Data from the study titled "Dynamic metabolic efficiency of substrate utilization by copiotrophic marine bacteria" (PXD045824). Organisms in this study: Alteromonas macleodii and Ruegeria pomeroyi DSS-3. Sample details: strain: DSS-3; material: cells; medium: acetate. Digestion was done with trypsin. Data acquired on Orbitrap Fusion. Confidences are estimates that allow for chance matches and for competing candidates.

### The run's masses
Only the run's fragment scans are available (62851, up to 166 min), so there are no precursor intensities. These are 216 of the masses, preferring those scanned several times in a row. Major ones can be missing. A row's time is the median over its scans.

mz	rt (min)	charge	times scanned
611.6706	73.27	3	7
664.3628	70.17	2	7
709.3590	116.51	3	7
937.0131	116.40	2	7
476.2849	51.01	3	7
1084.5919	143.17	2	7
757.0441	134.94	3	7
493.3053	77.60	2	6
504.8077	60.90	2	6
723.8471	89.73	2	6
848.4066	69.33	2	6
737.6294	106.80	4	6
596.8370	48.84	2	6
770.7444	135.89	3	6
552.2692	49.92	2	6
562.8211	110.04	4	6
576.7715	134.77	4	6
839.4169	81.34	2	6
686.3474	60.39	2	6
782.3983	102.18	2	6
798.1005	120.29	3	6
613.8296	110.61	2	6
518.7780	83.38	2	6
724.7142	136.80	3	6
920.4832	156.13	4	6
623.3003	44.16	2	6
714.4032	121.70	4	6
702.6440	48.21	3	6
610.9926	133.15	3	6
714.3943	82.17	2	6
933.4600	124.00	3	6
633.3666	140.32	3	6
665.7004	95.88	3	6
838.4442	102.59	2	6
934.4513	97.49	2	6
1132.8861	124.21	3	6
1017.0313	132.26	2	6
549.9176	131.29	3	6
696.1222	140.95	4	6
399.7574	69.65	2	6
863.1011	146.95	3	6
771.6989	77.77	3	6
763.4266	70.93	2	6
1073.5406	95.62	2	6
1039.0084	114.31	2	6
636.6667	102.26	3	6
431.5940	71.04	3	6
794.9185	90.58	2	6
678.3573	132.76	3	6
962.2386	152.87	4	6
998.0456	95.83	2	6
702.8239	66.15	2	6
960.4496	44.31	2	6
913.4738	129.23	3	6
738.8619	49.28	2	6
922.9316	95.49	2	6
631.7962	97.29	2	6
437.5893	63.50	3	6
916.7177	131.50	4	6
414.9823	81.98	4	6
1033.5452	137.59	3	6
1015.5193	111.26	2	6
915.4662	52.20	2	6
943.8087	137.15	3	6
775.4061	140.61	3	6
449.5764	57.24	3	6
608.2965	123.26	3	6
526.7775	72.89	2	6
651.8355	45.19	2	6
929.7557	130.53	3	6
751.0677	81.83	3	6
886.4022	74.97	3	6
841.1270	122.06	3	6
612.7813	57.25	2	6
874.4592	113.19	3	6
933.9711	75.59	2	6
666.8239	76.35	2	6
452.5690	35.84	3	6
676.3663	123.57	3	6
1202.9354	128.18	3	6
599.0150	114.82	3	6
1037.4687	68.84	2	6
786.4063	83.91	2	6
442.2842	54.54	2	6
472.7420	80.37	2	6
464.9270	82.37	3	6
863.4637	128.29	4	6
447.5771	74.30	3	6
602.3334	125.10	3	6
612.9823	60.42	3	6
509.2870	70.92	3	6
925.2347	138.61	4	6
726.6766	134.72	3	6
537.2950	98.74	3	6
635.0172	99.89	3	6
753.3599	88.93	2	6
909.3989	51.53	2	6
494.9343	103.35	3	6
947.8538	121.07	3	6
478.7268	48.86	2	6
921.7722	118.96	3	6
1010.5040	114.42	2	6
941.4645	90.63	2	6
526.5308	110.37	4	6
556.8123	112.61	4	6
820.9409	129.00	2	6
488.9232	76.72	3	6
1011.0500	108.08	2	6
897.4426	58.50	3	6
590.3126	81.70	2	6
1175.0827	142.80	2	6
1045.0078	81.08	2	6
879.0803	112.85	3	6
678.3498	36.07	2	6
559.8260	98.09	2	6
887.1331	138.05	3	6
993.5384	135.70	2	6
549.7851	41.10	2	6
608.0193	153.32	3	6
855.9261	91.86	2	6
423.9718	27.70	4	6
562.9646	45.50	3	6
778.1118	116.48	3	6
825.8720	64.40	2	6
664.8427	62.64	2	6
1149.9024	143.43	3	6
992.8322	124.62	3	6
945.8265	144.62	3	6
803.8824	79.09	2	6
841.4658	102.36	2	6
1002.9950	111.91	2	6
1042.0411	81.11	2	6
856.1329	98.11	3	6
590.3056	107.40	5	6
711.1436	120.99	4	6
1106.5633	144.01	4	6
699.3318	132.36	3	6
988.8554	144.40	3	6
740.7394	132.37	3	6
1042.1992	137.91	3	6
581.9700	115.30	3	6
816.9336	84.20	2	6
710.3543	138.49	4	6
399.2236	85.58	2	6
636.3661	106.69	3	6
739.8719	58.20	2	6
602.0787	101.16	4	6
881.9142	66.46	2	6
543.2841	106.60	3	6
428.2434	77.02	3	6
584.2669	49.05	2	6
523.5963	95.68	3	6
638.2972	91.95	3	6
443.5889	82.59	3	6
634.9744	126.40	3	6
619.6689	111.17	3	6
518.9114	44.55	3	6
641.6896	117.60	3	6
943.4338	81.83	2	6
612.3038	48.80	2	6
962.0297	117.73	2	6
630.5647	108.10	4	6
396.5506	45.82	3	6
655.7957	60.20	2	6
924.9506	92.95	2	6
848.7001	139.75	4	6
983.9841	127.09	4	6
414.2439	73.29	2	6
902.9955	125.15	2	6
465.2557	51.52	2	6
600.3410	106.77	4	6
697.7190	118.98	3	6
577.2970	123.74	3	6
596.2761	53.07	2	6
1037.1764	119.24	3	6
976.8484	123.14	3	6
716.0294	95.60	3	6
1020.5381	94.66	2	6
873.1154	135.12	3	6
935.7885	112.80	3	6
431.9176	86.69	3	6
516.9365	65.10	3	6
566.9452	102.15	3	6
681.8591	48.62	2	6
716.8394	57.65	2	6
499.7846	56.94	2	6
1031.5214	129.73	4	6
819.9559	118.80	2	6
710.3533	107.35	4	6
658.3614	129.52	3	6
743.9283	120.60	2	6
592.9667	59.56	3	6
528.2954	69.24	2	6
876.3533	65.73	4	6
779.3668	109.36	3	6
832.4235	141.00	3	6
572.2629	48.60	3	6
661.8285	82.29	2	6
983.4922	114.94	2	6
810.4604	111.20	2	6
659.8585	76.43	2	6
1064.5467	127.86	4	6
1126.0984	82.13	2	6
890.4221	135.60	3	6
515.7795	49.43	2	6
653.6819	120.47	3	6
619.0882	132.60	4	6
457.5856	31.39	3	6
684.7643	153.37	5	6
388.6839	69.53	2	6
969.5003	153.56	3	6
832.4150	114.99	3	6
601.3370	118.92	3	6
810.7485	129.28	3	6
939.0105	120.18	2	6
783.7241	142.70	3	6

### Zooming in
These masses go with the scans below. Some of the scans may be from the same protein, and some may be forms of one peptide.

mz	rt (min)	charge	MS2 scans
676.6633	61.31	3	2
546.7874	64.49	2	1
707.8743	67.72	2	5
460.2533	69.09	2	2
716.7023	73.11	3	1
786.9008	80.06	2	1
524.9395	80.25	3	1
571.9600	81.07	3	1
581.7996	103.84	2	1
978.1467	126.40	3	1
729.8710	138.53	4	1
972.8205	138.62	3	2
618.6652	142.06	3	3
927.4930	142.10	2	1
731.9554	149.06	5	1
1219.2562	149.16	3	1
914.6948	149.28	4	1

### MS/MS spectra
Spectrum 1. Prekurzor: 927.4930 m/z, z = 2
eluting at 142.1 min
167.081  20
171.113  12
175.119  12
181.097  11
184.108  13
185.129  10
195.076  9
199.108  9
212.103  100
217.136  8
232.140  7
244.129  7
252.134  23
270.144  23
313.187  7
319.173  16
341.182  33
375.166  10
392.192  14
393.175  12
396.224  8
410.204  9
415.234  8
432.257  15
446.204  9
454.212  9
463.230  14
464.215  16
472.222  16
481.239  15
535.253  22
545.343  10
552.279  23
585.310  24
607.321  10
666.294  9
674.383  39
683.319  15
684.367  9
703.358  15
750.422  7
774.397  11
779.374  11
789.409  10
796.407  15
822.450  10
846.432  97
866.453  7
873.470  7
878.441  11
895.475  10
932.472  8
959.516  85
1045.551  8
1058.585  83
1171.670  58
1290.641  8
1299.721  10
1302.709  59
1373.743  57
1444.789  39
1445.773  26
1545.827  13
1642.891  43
Ion assignments:
175.119	y1 +R
232.140	y2 +G
319.173	y3 +S
432.257	y4 +L
545.343	y5 +I
674.383	y6 +E
789.409	y7 +D
846.432	y8 +G
959.516	y9 +I
1058.585	y10 +V
1171.670	y11 +L
1302.709	y12 +M
1373.743	y13 +A
1444.789	y14 +A
1545.827	y15 +T
1642.891	y16 +P
212.103	b2 +PN
410.204	b4 +PT
481.239	b5 +A
552.279	b6 +A
683.319	b7 +M
796.407	b8 +L
895.475	b9 +V
415.234	y4-NH3
195.076	b2-NH3
392.192	b4-H2O
393.175	b4-NH3
463.230	b5-H2O
464.215	b5-NH3
535.253	b6-NH3
666.294	b7-NH3
779.374	b8-NH3
878.441	b9-NH3
184.108	a2
171.113	int. IG
181.097	int. PT-H2O
199.108	int. PT
244.129	int. TAA
252.134	int. PTA-H2O
270.144	int. PTA
341.182	int. PTAA
472.222	int. PTAAM
585.310	int. PTAAML
Best candidate: PNPTAAMLVIGDEILSGR (prob. 0.95)
Source protein: Molybdenum cofactor biosynthesis domain protein (SPO3759, Q5LM04)

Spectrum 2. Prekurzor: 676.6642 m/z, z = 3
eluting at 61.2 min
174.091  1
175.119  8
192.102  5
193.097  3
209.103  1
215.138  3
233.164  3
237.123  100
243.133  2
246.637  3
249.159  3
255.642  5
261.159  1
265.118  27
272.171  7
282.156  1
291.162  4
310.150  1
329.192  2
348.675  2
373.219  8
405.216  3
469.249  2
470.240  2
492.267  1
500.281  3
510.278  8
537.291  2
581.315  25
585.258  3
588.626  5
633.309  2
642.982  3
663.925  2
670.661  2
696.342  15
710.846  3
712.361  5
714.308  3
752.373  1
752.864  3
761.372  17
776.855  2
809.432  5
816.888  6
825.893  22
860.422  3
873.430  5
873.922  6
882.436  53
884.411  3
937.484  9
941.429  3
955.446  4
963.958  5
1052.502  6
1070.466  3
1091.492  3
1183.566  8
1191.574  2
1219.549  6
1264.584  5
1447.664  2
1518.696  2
Ion assignments:
175.119	y1 +R
272.171	y2 +P
373.219	y3 +T
510.278	y4 +H
255.642	y4++
581.315	y5 +A
291.162	y5++
696.342	y6 +D
348.675	y6++
809.432	y7 +L
405.216	y7++
937.484	y9 +GA
469.249	y9++
1052.502	y10 +D
1264.584	y12 +PD
710.846	y13++ +R
761.372	y14++ +T
825.893	y15++ +E
882.436	y16++ +I
588.626	y16+++
963.958	y17++ +Y
642.982	y17+++
265.118	b2 +TY
1091.492	b9
1219.549	b11 +GA
1447.664	b13 +LD
1518.696	b14 +A
492.267	y4-H2O
246.637	y4-H2O++
282.156	y5-H2O++
752.373	y14-H2O++
752.864	y14-NH3++
816.888	y15-H2O++
873.430	y16-H2O++
873.922	y16-NH3++
955.446	y17-NH3++
237.123	a2
670.661	precursor-H2O+++
209.103	int. AH
215.138	int. IE-CO
243.133	int. IE
310.150	int. AHT
500.281	int. IETR
Best candidate: TYIETRPDDGALDAHTPR (prob. 0.99)
Source protein: Cytochrome c550, putative (SPO1515, Q5LT99)

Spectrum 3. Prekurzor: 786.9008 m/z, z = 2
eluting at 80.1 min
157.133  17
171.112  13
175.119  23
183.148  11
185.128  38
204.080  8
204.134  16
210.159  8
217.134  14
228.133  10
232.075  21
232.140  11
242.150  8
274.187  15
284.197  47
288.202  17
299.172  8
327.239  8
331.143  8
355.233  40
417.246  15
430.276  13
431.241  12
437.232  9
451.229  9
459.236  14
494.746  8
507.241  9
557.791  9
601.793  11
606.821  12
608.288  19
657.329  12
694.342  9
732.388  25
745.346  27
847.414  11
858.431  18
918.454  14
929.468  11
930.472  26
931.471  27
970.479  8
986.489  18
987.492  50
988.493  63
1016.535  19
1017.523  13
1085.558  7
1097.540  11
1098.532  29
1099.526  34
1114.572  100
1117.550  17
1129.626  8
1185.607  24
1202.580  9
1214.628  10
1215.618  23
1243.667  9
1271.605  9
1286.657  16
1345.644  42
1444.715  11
Ion assignments:
175.119	y1 +R
288.202	y2 +L
417.246	y3 +E
732.388	y6 +ISD
847.414	y7 +D
918.454	y8 +A
1017.523	y9 +V
1114.572	y10 +P
557.791	y10++
1185.607	y11 +A
1345.644	y12 +C(cam)
1444.715	y13 +V
459.236	b4
1097.540	y10-NH3
210.159	b2-H2O
431.241	a4
331.143	int. VC(cam)A
Best candidate: KVC(cam)APVADISDELR (prob. 0.90)
Source protein: Peptide deformylase (def-3, Q5LNI5)
Looks chimeric with: DKRGEAPFSVDANLLHTSSEGK, 3+, precursor 786.73. Ions: y2 204.134, y5 507.241, y6 608.288, b6 657.329, y7 745.346, y8 858.431, y10 1085.558, b11 1202.580

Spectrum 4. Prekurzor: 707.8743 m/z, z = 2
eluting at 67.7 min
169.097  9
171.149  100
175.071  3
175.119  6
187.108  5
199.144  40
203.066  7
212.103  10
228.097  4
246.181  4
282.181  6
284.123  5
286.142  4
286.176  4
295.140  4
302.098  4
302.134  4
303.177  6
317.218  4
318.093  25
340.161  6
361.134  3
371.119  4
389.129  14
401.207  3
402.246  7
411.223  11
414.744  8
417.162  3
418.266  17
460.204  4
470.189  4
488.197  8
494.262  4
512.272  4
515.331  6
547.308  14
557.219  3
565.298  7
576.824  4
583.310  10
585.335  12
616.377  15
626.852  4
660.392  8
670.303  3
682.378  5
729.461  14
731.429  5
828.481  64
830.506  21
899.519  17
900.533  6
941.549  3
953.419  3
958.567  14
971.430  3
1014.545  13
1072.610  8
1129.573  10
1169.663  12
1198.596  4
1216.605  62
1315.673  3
Ion assignments:
246.181	y2 +VK
317.218	y3 +A
418.266	y4 +T
547.308	y5 +E
660.392	y6 +I
731.429	y7 +A
828.481	y8 +P
414.744	y8++
899.519	y9 +A
1014.545	y10 +D
1129.573	y11 +D
1216.605	y12 +S
1315.673	y13 +V
199.144	b2 +VV
286.176	b3 +S
401.207	b4 +D
1198.596	y12-H2O
171.149	a2
169.097	int. AP
175.071	int. SD-CO
187.108	int. VS
203.066	int. SD
282.181	int. PAI
284.123	int. DAP
302.098	int. DDA
302.134	int. VSD
318.093	int. SDD
389.129	int. SDDA
411.223	int. PAIE
417.162	int. VSDD
512.272	int. PAIET
583.310	int. PAIETA
Best candidate: VVSDDAPAIETAVK (prob. 0.99)
Source protein: Molybdenum cofactor biosynthesis domain protein (SPO3759, Q5LM04)

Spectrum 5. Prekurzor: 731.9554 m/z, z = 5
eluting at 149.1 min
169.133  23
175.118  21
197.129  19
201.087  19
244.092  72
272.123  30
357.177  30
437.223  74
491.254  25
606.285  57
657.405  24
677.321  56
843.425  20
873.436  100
Ion assignments:
175.118	y1 +R
491.254	y5
606.285	y6 +D
677.321	y7 +A
873.436	y9 +PV
437.223	y9++
244.092	b2 +DQ
357.177	b3 +L
169.133	int. PV-CO
197.129	int. PV
201.087	int. AE
272.123	int. AAE
Best candidate: DQLAAGEGDAAALAAELSEIAAEVETASGAPVADSAASR (prob. 0.60)
Source protein: Cytochrome c550, putative (SPO1515, Q5LT99), if the peptide is right

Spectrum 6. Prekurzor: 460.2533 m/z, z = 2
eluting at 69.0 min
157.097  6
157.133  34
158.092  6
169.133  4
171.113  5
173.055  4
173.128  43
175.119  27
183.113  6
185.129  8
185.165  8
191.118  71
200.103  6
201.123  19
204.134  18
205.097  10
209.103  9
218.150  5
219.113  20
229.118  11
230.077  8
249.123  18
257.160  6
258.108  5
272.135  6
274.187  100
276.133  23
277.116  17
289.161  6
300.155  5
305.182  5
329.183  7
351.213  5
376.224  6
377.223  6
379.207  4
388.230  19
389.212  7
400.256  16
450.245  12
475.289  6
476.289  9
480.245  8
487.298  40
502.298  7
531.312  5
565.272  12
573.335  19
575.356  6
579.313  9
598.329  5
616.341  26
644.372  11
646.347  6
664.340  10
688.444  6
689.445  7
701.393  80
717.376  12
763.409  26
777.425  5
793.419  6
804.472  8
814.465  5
Ion assignments:
175.119	y1 +R
274.187	y2 +V
389.212	y3 +D
502.298	y4 +I
573.335	y5 +A
644.372	y6 +A
701.393	y7 +G
219.113	b2 +AF
276.133	b3 +G
158.092	y1-NH3
257.160	y2-NH3
191.118	a2
157.133	int. AI-CO
185.129	int. AI
200.103	int. GAA
201.123	int. ID-CO
205.097	int. FG
229.118	int. ID
300.155	int. AID
Best candidate: AFGAAIDVR (prob. 0.99)
Source protein: Molybdenum cofactor biosynthesis domain protein (SPO3759, Q5LM04)
Looks chimeric with: GVFEVVNR, 2+, precursor 460.25. Ions: b2 157.097, y2 289.161, y3 388.230, y4 487.298, y5 616.341, y6 763.409

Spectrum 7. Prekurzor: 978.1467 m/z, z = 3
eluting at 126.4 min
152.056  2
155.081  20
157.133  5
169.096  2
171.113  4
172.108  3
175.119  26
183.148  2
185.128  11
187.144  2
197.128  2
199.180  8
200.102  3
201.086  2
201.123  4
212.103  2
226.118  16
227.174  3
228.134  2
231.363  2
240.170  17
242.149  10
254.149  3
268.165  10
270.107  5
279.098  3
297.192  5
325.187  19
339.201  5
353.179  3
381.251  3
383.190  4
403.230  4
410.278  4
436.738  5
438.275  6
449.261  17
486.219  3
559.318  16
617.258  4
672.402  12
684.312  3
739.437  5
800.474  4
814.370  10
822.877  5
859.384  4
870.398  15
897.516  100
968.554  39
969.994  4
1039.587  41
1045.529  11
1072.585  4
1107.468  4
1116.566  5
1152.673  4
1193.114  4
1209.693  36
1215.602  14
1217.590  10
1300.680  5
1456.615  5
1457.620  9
Ion assignments:
175.119	y1 +R
403.230	y3 +LD
559.318	y5 +GV
672.402	y6 +I
897.516	y8 +PQ
449.261	y8++
968.554	y9 +A
1039.587	y10 +A
1152.673	y11 +L
1209.693	y12 +G
185.128	b2 +AL
486.219	b5 +ADD
617.258	b6 +M
859.384	b8 +LE
1107.468	b10 +TM(ox)
1215.602	y23-NH3++
353.179	b4-H2O
157.133	a2
155.081	int. PG
169.096	int. AP
171.113	int. GI
226.118	int. PQ
228.134	int. GIG
242.149	int. QI
268.165	int. PGI
279.098	int. YD
325.187	int. PGIG
339.201	int. PQI
Best candidate: ALADDMLETM(ox)YDAPGIGLAAPQIGVLDR (prob. 0.90)
Source protein: Peptide deformylase (def-3, Q5LNI5)

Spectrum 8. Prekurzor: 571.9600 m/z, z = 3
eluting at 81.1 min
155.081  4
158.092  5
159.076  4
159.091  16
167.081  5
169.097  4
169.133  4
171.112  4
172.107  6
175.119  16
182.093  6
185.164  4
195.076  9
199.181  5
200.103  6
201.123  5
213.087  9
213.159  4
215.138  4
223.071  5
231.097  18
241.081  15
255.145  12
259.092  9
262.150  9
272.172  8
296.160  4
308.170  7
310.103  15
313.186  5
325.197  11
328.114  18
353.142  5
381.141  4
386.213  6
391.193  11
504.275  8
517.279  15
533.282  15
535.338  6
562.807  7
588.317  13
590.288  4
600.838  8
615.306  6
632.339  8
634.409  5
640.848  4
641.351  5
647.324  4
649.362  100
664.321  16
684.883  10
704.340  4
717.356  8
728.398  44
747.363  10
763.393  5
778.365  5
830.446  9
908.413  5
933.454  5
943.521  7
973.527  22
Ion assignments:
175.119	y1 +R
272.172	y2 +P
386.213	y3 +N
533.282	y4 +F
664.321	y5 +M
763.393	y6 +V
973.527	y8 +PL
600.838	y10++ +AR
649.362	y11++ +P
684.883	y12++ +A
728.398	y13++ +S
259.092	b2 +EE
158.092	y1-NH3
255.145	y2-NH3
640.848	y11-NH3++
241.081	b2-H2O
328.114	b3-H2O
231.097	a2
159.076	int. SA
169.097	int. AP
185.164	int. LV-CO
213.159	int. LV
325.197	int. PAR
535.338	int. PARPL
588.317	int. PLVMF
641.351	y11-NH3++ 13C
Best candidate: EESAPARPLVMFNPR (prob. 0.99)
Source protein: Peptide deformylase (def-3, Q5LNI5)
Looks chimeric with: LPNHANMWDQIESR, 3+, precursor 570.94. Ions: y2 262.150, y3 391.193, y4 504.275, y5 632.339, b6 647.324, y6 747.363, b7 778.365

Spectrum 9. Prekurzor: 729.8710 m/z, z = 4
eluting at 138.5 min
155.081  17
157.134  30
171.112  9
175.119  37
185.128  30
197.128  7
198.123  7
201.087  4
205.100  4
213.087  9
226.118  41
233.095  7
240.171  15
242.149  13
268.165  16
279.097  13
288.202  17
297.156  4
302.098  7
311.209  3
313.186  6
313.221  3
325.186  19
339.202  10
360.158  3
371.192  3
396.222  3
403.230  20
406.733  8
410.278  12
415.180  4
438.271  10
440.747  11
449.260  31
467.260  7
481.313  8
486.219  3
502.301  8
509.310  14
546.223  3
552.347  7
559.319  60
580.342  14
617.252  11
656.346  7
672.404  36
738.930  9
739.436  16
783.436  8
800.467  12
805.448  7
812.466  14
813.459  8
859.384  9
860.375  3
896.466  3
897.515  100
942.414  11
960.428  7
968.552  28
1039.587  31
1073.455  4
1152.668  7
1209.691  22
Against scan 7, the neutral mass is about 15.96 Da lighter. The peaks in common include that scan's y5, y6, y8, y8++, y9, y10, y11 and y12.
Ion assignments:
175.119	y1 +R
403.230	y3 +LD
502.301	y4 +V
559.319	y5 +G
672.404	y6 +I
800.467	y7 +Q
897.515	y8 +P
449.260	y8++
968.552	y9 +A
1039.587	y10 +A
1152.668	y11 +L
1209.691	y12 +G
738.930	y15++ +PGI
185.128	b2 +AL
371.192	b4 +AD
486.219	b5 +D
859.384	b8 +MLE
960.428	b9 +T
783.436	y7-NH3
440.747	y8-NH3++
1073.455	b10-H2O
157.134	a2
155.081	int. PG
171.112	int. GI
198.123	int. PQ-CO
205.100	int. TM-CO
226.118	int. PQ
233.095	int. TM
242.149	int. QI
268.165	int. PGI
279.097	int. YD
297.156	int. APQ
302.098	int. ADD
313.186	int. GLAA
325.186	int. PGIG
339.202	int. PQI
360.158	int. DML
396.222	int. PQIG
415.180	int. LADD
438.271	int. PGIGL
509.310	int. PGIGLA
739.436	y15++ 13C
Best candidate: ALADDMLETMYDAPGIGLAAPQIGVLDR (prob. 0.90)
Source protein: Peptide deformylase (def-3, Q5LNI5)

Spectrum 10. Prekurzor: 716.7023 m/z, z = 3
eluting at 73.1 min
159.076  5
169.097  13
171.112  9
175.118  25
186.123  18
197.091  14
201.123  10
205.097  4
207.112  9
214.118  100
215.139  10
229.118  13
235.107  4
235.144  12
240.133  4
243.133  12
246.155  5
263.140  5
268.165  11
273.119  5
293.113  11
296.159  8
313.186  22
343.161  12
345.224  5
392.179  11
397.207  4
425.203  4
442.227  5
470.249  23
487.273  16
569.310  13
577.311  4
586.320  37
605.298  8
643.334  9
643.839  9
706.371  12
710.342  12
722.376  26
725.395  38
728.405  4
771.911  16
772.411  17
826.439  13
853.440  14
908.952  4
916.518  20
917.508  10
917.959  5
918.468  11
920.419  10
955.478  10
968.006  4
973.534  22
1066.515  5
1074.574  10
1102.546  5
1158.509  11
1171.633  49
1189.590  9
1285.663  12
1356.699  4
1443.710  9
Ion assignments:
175.118	y1 +R
470.249	y4 +GHT
569.310	y5 +V
706.371	y6 +H
916.518	y8 +PL
973.534	y9 +G
487.273	y9++
1074.574	y10 +T
1171.633	y11 +P
586.320	y11++
1285.663	y12 +N
643.334	y12++
1356.699	y13 +A
722.376	y14++ +S
771.911	y15++ +V
853.440	y16++ +Y
917.959	y17++ +E
214.118	b2 +VN
313.186	b3 +V
442.227	b4 +E
605.298	b5 +Y
577.311	y11-H2O++
908.952	y17-H2O++
197.091	b2-NH3
296.159	b3-NH3
425.203	b4-NH3
186.123	a2
159.076	int. SA
201.123	int. VE-CO
229.118	int. VE
235.144	int. YV-CO
263.140	int. YV
268.165	int. GPL
273.119	int. SAN
293.113	int. EY
343.161	int. NVE
392.179	int. VEY
643.839	y12++ 13C
772.411	y15++ 13C
918.468	y17++ 13C
Best candidate: VNVEYVSANPTGPLHVGHTR isolated at M+1 (prob. 0.90)
Source protein: Arginine--tRNA ligase (argS, Q5LQI6)

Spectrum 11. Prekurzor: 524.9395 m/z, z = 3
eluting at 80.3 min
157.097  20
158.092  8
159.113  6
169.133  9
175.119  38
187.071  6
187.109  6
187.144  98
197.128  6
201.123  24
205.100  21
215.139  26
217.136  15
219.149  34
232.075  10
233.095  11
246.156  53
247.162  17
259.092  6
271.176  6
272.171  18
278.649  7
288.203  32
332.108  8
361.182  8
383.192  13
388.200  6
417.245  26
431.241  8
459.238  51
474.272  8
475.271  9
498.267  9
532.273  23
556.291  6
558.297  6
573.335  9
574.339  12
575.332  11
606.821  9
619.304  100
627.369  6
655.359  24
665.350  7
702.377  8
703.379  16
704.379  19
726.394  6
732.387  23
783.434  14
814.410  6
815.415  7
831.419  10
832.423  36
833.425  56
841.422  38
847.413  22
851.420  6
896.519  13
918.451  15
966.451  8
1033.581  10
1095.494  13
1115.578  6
The same neutral mass as scan 3, in a different charge state and at about the same time. Shared peaks include scan 3's b4, y1, y2, y3, y6, y7 and y8.
Ion assignments:
175.119	y1 +R
288.203	y2 +L
417.245	y3 +E
532.273	y4 +D
619.304	y5 +S
732.387	y6 +I
847.413	y7 +D
918.451	y8 +A
388.200	b3 +KVC(cam)
459.238	b4 +A
556.291	b5 +P
278.649	b5++
655.359	b6 +V
726.394	b7 +A
841.422	b8 +D
158.092	y1-NH3
271.176	y2-NH3
431.241	a4
332.108	int. SDE
383.192	int. PVAD
Best candidate: KVC(cam)APVADISDELR (prob. 0.99)
Source protein: Peptide deformylase (def-3, Q5LNI5)

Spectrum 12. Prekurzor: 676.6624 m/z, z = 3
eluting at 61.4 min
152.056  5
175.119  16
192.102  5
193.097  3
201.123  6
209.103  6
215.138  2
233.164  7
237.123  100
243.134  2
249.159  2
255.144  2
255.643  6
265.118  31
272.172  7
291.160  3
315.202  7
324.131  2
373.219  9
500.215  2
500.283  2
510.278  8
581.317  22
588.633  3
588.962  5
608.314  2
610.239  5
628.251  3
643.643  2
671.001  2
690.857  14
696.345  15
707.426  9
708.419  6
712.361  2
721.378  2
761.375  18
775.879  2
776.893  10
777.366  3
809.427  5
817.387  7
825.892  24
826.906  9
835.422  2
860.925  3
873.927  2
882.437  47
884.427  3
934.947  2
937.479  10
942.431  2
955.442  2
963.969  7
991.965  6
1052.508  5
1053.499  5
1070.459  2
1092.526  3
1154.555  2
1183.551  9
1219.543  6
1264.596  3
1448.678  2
The same precursor as scan 2 and at about the same time. The peaks in common include scan 2's y7, y9, y10, y12, y14++, y15++, y16++ and y17++.
Ion assignments:
175.119	y1 +R
272.172	y2 +P
373.219	y3 +T
510.278	y4 +H
255.643	y4++
581.317	y5 +A
291.160	y5++
696.345	y6 +D
809.427	y7 +L
937.479	y9 +GA
1052.508	y10 +D
1264.596	y12 +PD
761.375	y14++ +TR
825.892	y15++ +E
882.437	y16++ +I
963.969	y17++ +Y
265.118	b2 +TY
1219.543	b11
255.144	y2-NH3
817.387	y15-NH3++
873.927	y16-NH3++
955.442	y17-NH3++
237.123	a2
209.103	int. AH
215.138	int. IE-CO
243.134	int. IE
324.131	int. DAH
500.283	int. IETR
Best candidate: TYIETRPDDGALDAHTPR (prob. 0.99)
Source protein: Cytochrome c550, putative (SPO1515, Q5LT99)

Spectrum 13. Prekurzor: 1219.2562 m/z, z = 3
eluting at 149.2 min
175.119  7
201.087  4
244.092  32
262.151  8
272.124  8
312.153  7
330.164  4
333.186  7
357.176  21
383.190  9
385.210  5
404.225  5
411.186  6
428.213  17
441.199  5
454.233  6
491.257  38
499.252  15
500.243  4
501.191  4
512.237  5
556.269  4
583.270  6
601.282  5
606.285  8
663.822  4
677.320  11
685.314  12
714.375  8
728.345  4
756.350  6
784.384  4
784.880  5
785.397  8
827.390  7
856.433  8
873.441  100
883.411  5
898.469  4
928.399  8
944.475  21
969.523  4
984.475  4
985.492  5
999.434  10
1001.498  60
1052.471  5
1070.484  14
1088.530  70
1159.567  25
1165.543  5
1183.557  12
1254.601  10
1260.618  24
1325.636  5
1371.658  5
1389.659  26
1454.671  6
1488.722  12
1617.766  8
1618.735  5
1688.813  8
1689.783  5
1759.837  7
Ion assignments:
175.119	y1 +R
262.151	y2 +S
333.186	y3 +A
404.225	y4 +A
491.257	y5 +S
606.285	y6 +D
677.320	y7 +A
873.441	y9 +PV
944.475	y10 +A
1001.498	y11 +G
1088.530	y12 +S
1159.567	y13 +A
1260.618	y14 +T
1389.659	y15 +E
1488.722	y16 +V
1617.766	y17 +E
1688.813	y18 +A
1759.837	y19 +A
244.092	b2 +DQ
357.176	b3 +L
428.213	b4 +A
499.252	b5 +A
556.269	b6 +G
685.314	b7 +E
928.399	b10 +GDA
999.434	b11 +A
1070.484	b12 +A
1183.557	b13 +L
1254.601	b14 +A
1325.636	b15 +A
1454.671	b16 +E
984.475	y11-NH3
1371.658	y15-H2O
411.186	b4-NH3
1052.471	b12-H2O
1165.543	b13-H2O
201.087	int. AE
272.124	int. AAE
312.153	int. ELS-H2O
330.164	int. ELS
383.190	int. PVAD
385.210	int. LAAE
Best candidate: DQLAAGEGDAAALAAELSEIAAEVETASGAPVADSAASR (prob. 0.99)
Source protein: Cytochrome c550, putative (SPO1515, Q5LT99)

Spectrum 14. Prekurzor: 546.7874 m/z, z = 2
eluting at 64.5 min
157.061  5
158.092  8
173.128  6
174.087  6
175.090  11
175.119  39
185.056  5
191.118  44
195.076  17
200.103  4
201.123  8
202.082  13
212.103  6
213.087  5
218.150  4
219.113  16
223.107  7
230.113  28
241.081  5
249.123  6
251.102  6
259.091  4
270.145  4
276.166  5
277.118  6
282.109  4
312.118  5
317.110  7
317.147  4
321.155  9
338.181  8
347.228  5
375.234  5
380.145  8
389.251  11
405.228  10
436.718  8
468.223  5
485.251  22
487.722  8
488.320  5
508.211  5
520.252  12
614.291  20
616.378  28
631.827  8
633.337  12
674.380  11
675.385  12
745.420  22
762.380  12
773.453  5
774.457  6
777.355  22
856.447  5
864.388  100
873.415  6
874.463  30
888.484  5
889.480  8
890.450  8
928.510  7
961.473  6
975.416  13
Ion assignments:
175.119	y1 +R
276.166	y2 +T
389.251	y3 +I
488.320	y4 +V
616.378	y6 +AG
745.420	y7 +E
874.463	y8 +E
219.113	b2 +AF
158.092	y1-NH3
856.447	y8-H2O
191.118	a2
Best candidate: AFEEAGVITR (prob. 0.99)
Source protein: Transcriptional regulator, AsnC family (SPO0569, Q5LVX6)
Looks chimeric with: TQSYEFYR, 2+, precursor 547.25. Ions: b2 230.113, b3 317.147, y2 338.181, y3 485.251, y4 614.291, y5 777.355, y6 864.388

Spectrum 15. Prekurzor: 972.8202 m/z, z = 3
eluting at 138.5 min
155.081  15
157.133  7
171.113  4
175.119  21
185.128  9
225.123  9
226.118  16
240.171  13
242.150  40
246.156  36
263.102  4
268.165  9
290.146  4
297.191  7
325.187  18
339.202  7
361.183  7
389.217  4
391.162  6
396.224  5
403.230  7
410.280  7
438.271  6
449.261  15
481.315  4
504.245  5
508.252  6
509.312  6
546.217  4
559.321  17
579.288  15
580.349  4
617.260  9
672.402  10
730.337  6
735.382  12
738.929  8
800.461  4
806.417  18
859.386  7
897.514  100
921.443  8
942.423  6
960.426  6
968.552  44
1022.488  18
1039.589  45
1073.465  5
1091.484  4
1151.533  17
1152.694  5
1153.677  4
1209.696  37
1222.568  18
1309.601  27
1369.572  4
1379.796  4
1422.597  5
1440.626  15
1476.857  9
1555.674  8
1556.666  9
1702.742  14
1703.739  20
The same neutral mass as scan 9, in a different charge state and at about the same time. Recurring here: scan 9's y6, y7, y8, y8++, y9, y10, y12 and y15++.
Ion assignments:
175.119	y1 +R
290.146	y2 +D
403.230	y3 +L
559.321	y5 +GV
672.402	y6 +I
800.461	y7 +Q
897.514	y8 +P
449.261	y8++
968.552	y9 +A
1039.589	y10 +A
1209.696	y12 +GL
1379.796	y14 +GI
1476.857	y15 +P
738.929	y15++
185.128	b2 +AL
617.260	b6
730.337	b7 +L
859.386	b8 +E
960.426	b9 +T
1091.484	b10 +M
1369.572	b12 +YD
942.423	b9-H2O
1073.465	b10-H2O
1422.597	b13-H2O
157.133	a2
155.081	int. PG
171.113	int. GI
226.118	int. PQ
268.165	int. PGI
325.187	int. PGIG
339.202	int. PQI
396.224	int. PQIG
438.271	int. PGIGL
509.312	int. PGIGLA
Best candidate: ALADDMLETMYDAPGIGLAAPQIGVLDR (prob. 0.99)
Source protein: Peptide deformylase (def-3, Q5LNI5)
Looks chimeric with: LQFDMSAETDAGVAFDAR, 2+, precursor 972.44. Ions: b2 242.150, y2 246.156, y3 361.183, b3 389.217, b4 504.245, y4 508.252, y5 579.288, y7 735.382, y8 806.417, y9 921.443, y10 1022.488, y11 1151.533, y12 1222.568, y13 1309.601, y15 1555.674, y16 1702.742

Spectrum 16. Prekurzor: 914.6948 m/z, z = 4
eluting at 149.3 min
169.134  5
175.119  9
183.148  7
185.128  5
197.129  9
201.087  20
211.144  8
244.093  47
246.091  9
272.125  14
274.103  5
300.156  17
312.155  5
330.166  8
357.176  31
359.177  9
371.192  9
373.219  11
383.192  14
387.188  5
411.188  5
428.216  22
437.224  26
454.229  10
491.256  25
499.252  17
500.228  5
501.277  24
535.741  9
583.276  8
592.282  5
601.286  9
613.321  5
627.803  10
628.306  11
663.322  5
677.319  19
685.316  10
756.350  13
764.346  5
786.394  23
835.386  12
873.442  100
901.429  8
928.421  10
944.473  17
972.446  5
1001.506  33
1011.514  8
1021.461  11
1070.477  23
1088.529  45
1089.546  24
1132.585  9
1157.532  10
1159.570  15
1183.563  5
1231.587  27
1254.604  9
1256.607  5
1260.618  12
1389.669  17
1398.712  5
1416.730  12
The same neutral mass as scan 13, in a different charge state and at about the same time. Shared peaks include that scan's y7, y9, y10, y11, y12, y13, y14 and y15.
Ion assignments:
175.119	y1 +R
491.256	y5
677.319	y7 +AD
873.442	y9 +PV
437.224	y9++
944.473	y10 +A
1001.506	y11 +G
1088.529	y12 +S
1159.570	y13 +A
1260.618	y14 +T
1389.669	y15 +E
244.093	b2 +DQ
357.176	b3 +L
428.216	b4 +A
499.252	b5 +A
685.316	b7 +GE
1070.477	b12
1183.563	b13 +L
1254.604	b14 +A
411.188	b4-NH3
169.134	int. PV-CO
185.128	int. LA
197.129	int. PV
201.087	int. AE
272.125	int. AAE
274.103	int. ADS
300.156	int. AEV
312.155	int. ELS-H2O
330.166	int. ELS
371.192	int. AAEV
383.192	int. PVAD
Best candidate: DQLAAGEGDAAALAAELSEIAAEVETASGAPVADSAASR (prob. 0.90)
Source protein: Cytochrome c550, putative (SPO1515, Q5LT99)
Looks chimeric with: NMITGAAQMDGAILVVNAADGPMPQTR, 3+, precursor 914.79. Ions: b2 246.091, b3 359.177, y4 501.277, y7 786.394, y11 1157.532, y12 1256.607

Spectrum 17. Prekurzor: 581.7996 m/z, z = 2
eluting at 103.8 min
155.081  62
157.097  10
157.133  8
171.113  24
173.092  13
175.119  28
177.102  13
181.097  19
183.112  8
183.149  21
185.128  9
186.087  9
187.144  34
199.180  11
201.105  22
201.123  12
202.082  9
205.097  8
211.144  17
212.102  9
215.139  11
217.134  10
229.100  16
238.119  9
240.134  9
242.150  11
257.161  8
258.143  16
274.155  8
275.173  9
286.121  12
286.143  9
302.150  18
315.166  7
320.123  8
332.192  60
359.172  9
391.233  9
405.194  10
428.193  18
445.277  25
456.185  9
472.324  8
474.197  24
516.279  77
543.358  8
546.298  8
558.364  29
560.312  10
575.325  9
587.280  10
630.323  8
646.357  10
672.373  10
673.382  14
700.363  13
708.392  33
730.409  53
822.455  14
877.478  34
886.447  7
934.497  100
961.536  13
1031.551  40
Ion assignments:
275.173	y2 +QK
332.192	y3 +G
445.277	y4 +L
558.364	y5 +L
673.382	y6 +D
730.409	y7 +G
877.478	y8 +F
934.497	y9 +G
1031.551	y10 +P
516.279	y10++
229.100	b2 +MP
286.121	b3 +G
257.161	y2-H2O
258.143	y2-NH3
315.166	y3-NH3
201.105	a2
155.081	int. PG
171.113	int. LG
177.102	int. GF-CO
186.087	int. GQ
205.097	int. GF
302.150	int. PGF
320.123	int. FGD
359.172	int. PGFG
474.197	int. PGFGD
587.280	int. PGFGDL
Best candidate: MPGFGDLLGQK (prob. 0.99)
Source protein: Cytochrome c550, putative (SPO1515, Q5LT99)

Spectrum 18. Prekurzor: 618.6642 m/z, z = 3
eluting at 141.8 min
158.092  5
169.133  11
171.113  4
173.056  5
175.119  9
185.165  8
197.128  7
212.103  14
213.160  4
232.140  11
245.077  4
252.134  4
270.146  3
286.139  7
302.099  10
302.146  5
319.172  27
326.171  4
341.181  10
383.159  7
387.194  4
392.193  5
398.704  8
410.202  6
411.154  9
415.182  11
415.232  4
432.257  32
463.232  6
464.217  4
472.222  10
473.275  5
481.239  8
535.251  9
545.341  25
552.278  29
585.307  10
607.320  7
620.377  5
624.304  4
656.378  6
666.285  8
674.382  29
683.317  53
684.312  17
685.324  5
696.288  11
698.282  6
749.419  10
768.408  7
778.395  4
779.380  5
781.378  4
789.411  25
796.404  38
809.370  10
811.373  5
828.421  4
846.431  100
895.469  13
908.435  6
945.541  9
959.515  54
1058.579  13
Same neutral mass as scan 1, in a different charge state and at about the same time. Recurring here: that scan's y3, y4, y5, y6, y7, y8, y9 and y10.
Ion assignments:
175.119	y1 +R
232.140	y2 +G
319.172	y3 +S
432.257	y4 +L
545.341	y5 +I
674.382	y6 +E
789.411	y7 +D
846.431	y8 +G
959.515	y9 +I
1058.579	y10 +V
212.103	b2 +PN
410.202	b4 +PT
481.239	b5 +A
552.278	b6 +A
683.317	b7 +M
796.404	b8 +L
895.469	b9 +V
158.092	y1-NH3
302.146	y3-NH3
415.232	y4-NH3
656.378	y6-H2O
828.421	y8-H2O
392.193	b4-H2O
463.232	b5-H2O
464.217	b5-NH3
535.251	b6-NH3
666.285	b7-NH3
778.395	b8-H2O
779.380	b8-NH3
768.408	a8
171.113	int. IG
173.056	int. GD
185.165	int. LV-CO
213.160	int. LV
245.077	int. DE
252.134	int. PTA-H2O
270.146	int. PTA
286.139	int. IGD
302.099	int. GDE
341.181	int. PTAA
415.182	int. IGDE
472.222	int. PTAAM
585.307	int. PTAAML
Best candidate: PNPTAAMLVIGDEILSGR (prob. 0.99)
Source protein: Molybdenum cofactor biosynthesis domain protein (SPO3759, Q5LM04)

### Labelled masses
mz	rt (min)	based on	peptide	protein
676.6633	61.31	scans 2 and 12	TYIETRPDDGALDAHTPR	Cytochrome c550, putative (Q5LT99)
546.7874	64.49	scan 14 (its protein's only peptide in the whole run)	AFEEAGVITR	Transcriptional regulator, AsnC family (Q5LVX6) (rests on one peptide)
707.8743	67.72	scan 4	VVSDDAPAIETAVK	Molybdenum cofactor biosynthesis domain protein (Q5LM04)
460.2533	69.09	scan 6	AFGAAIDVR	Molybdenum cofactor biosynthesis domain protein (Q5LM04)
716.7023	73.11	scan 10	VNVEYVSANPTGPLHVGHTR isolated at M+1	argS
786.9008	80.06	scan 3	KVC(cam)APVADISDELR	def-3
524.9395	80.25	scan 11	KVC(cam)APVADISDELR	def-3
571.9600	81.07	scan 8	EESAPARPLVMFNPR	def-3
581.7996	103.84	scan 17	MPGFGDLLGQK	Cytochrome c550, putative (Q5LT99)
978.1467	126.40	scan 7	ALADDMLETM(ox)YDAPGIGLAAPQIGVLDR	def-3
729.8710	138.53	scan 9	ALADDMLETMYDAPGIGLAAPQIGVLDR	def-3
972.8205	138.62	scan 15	ALADDMLETMYDAPGIGLAAPQIGVLDR	def-3
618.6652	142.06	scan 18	PNPTAAMLVIGDEILSGR	Molybdenum cofactor biosynthesis domain protein (Q5LM04)
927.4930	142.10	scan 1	PNPTAAMLVIGDEILSGR	Molybdenum cofactor biosynthesis domain protein (Q5LM04)
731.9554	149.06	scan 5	DQLAAGEGDAAALAAELSEIAAEVETASGAPVADSAASR (uncertain)	Cytochrome c550, putative (Q5LT99), if the peptide is right
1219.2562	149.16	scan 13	DQLAAGEGDAAALAAELSEIAAEVETASGAPVADSAASR	Cytochrome c550, putative (Q5LT99)
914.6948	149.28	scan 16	DQLAAGEGDAAALAAELSEIAAEVETASGAPVADSAASR	Cytochrome c550, putative (Q5LT99)

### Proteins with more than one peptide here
- Scans 1, 4, 6 and 18: 3 peptides of Molybdenum cofactor biosynthesis domain protein (SPO3759, Q5LM04). These scans cover residues 2-19, 44-57 and 87-95 of its 240 residues.
- Scans 2, 12, 13, 16 and 17: 3 peptides of Cytochrome c550, putative (SPO1515, Q5LT99). These scans cover residues 119-129, 136-153 and 159-197 of its 224 residues. Scan 5 may belong here too.
- Scans 3, 7, 8, 9, 11 and 15: 3 peptides of Peptide deformylase (def-3, Q5LNI5). These scans cover residues 15-56 and 65-79 of its 172 residues.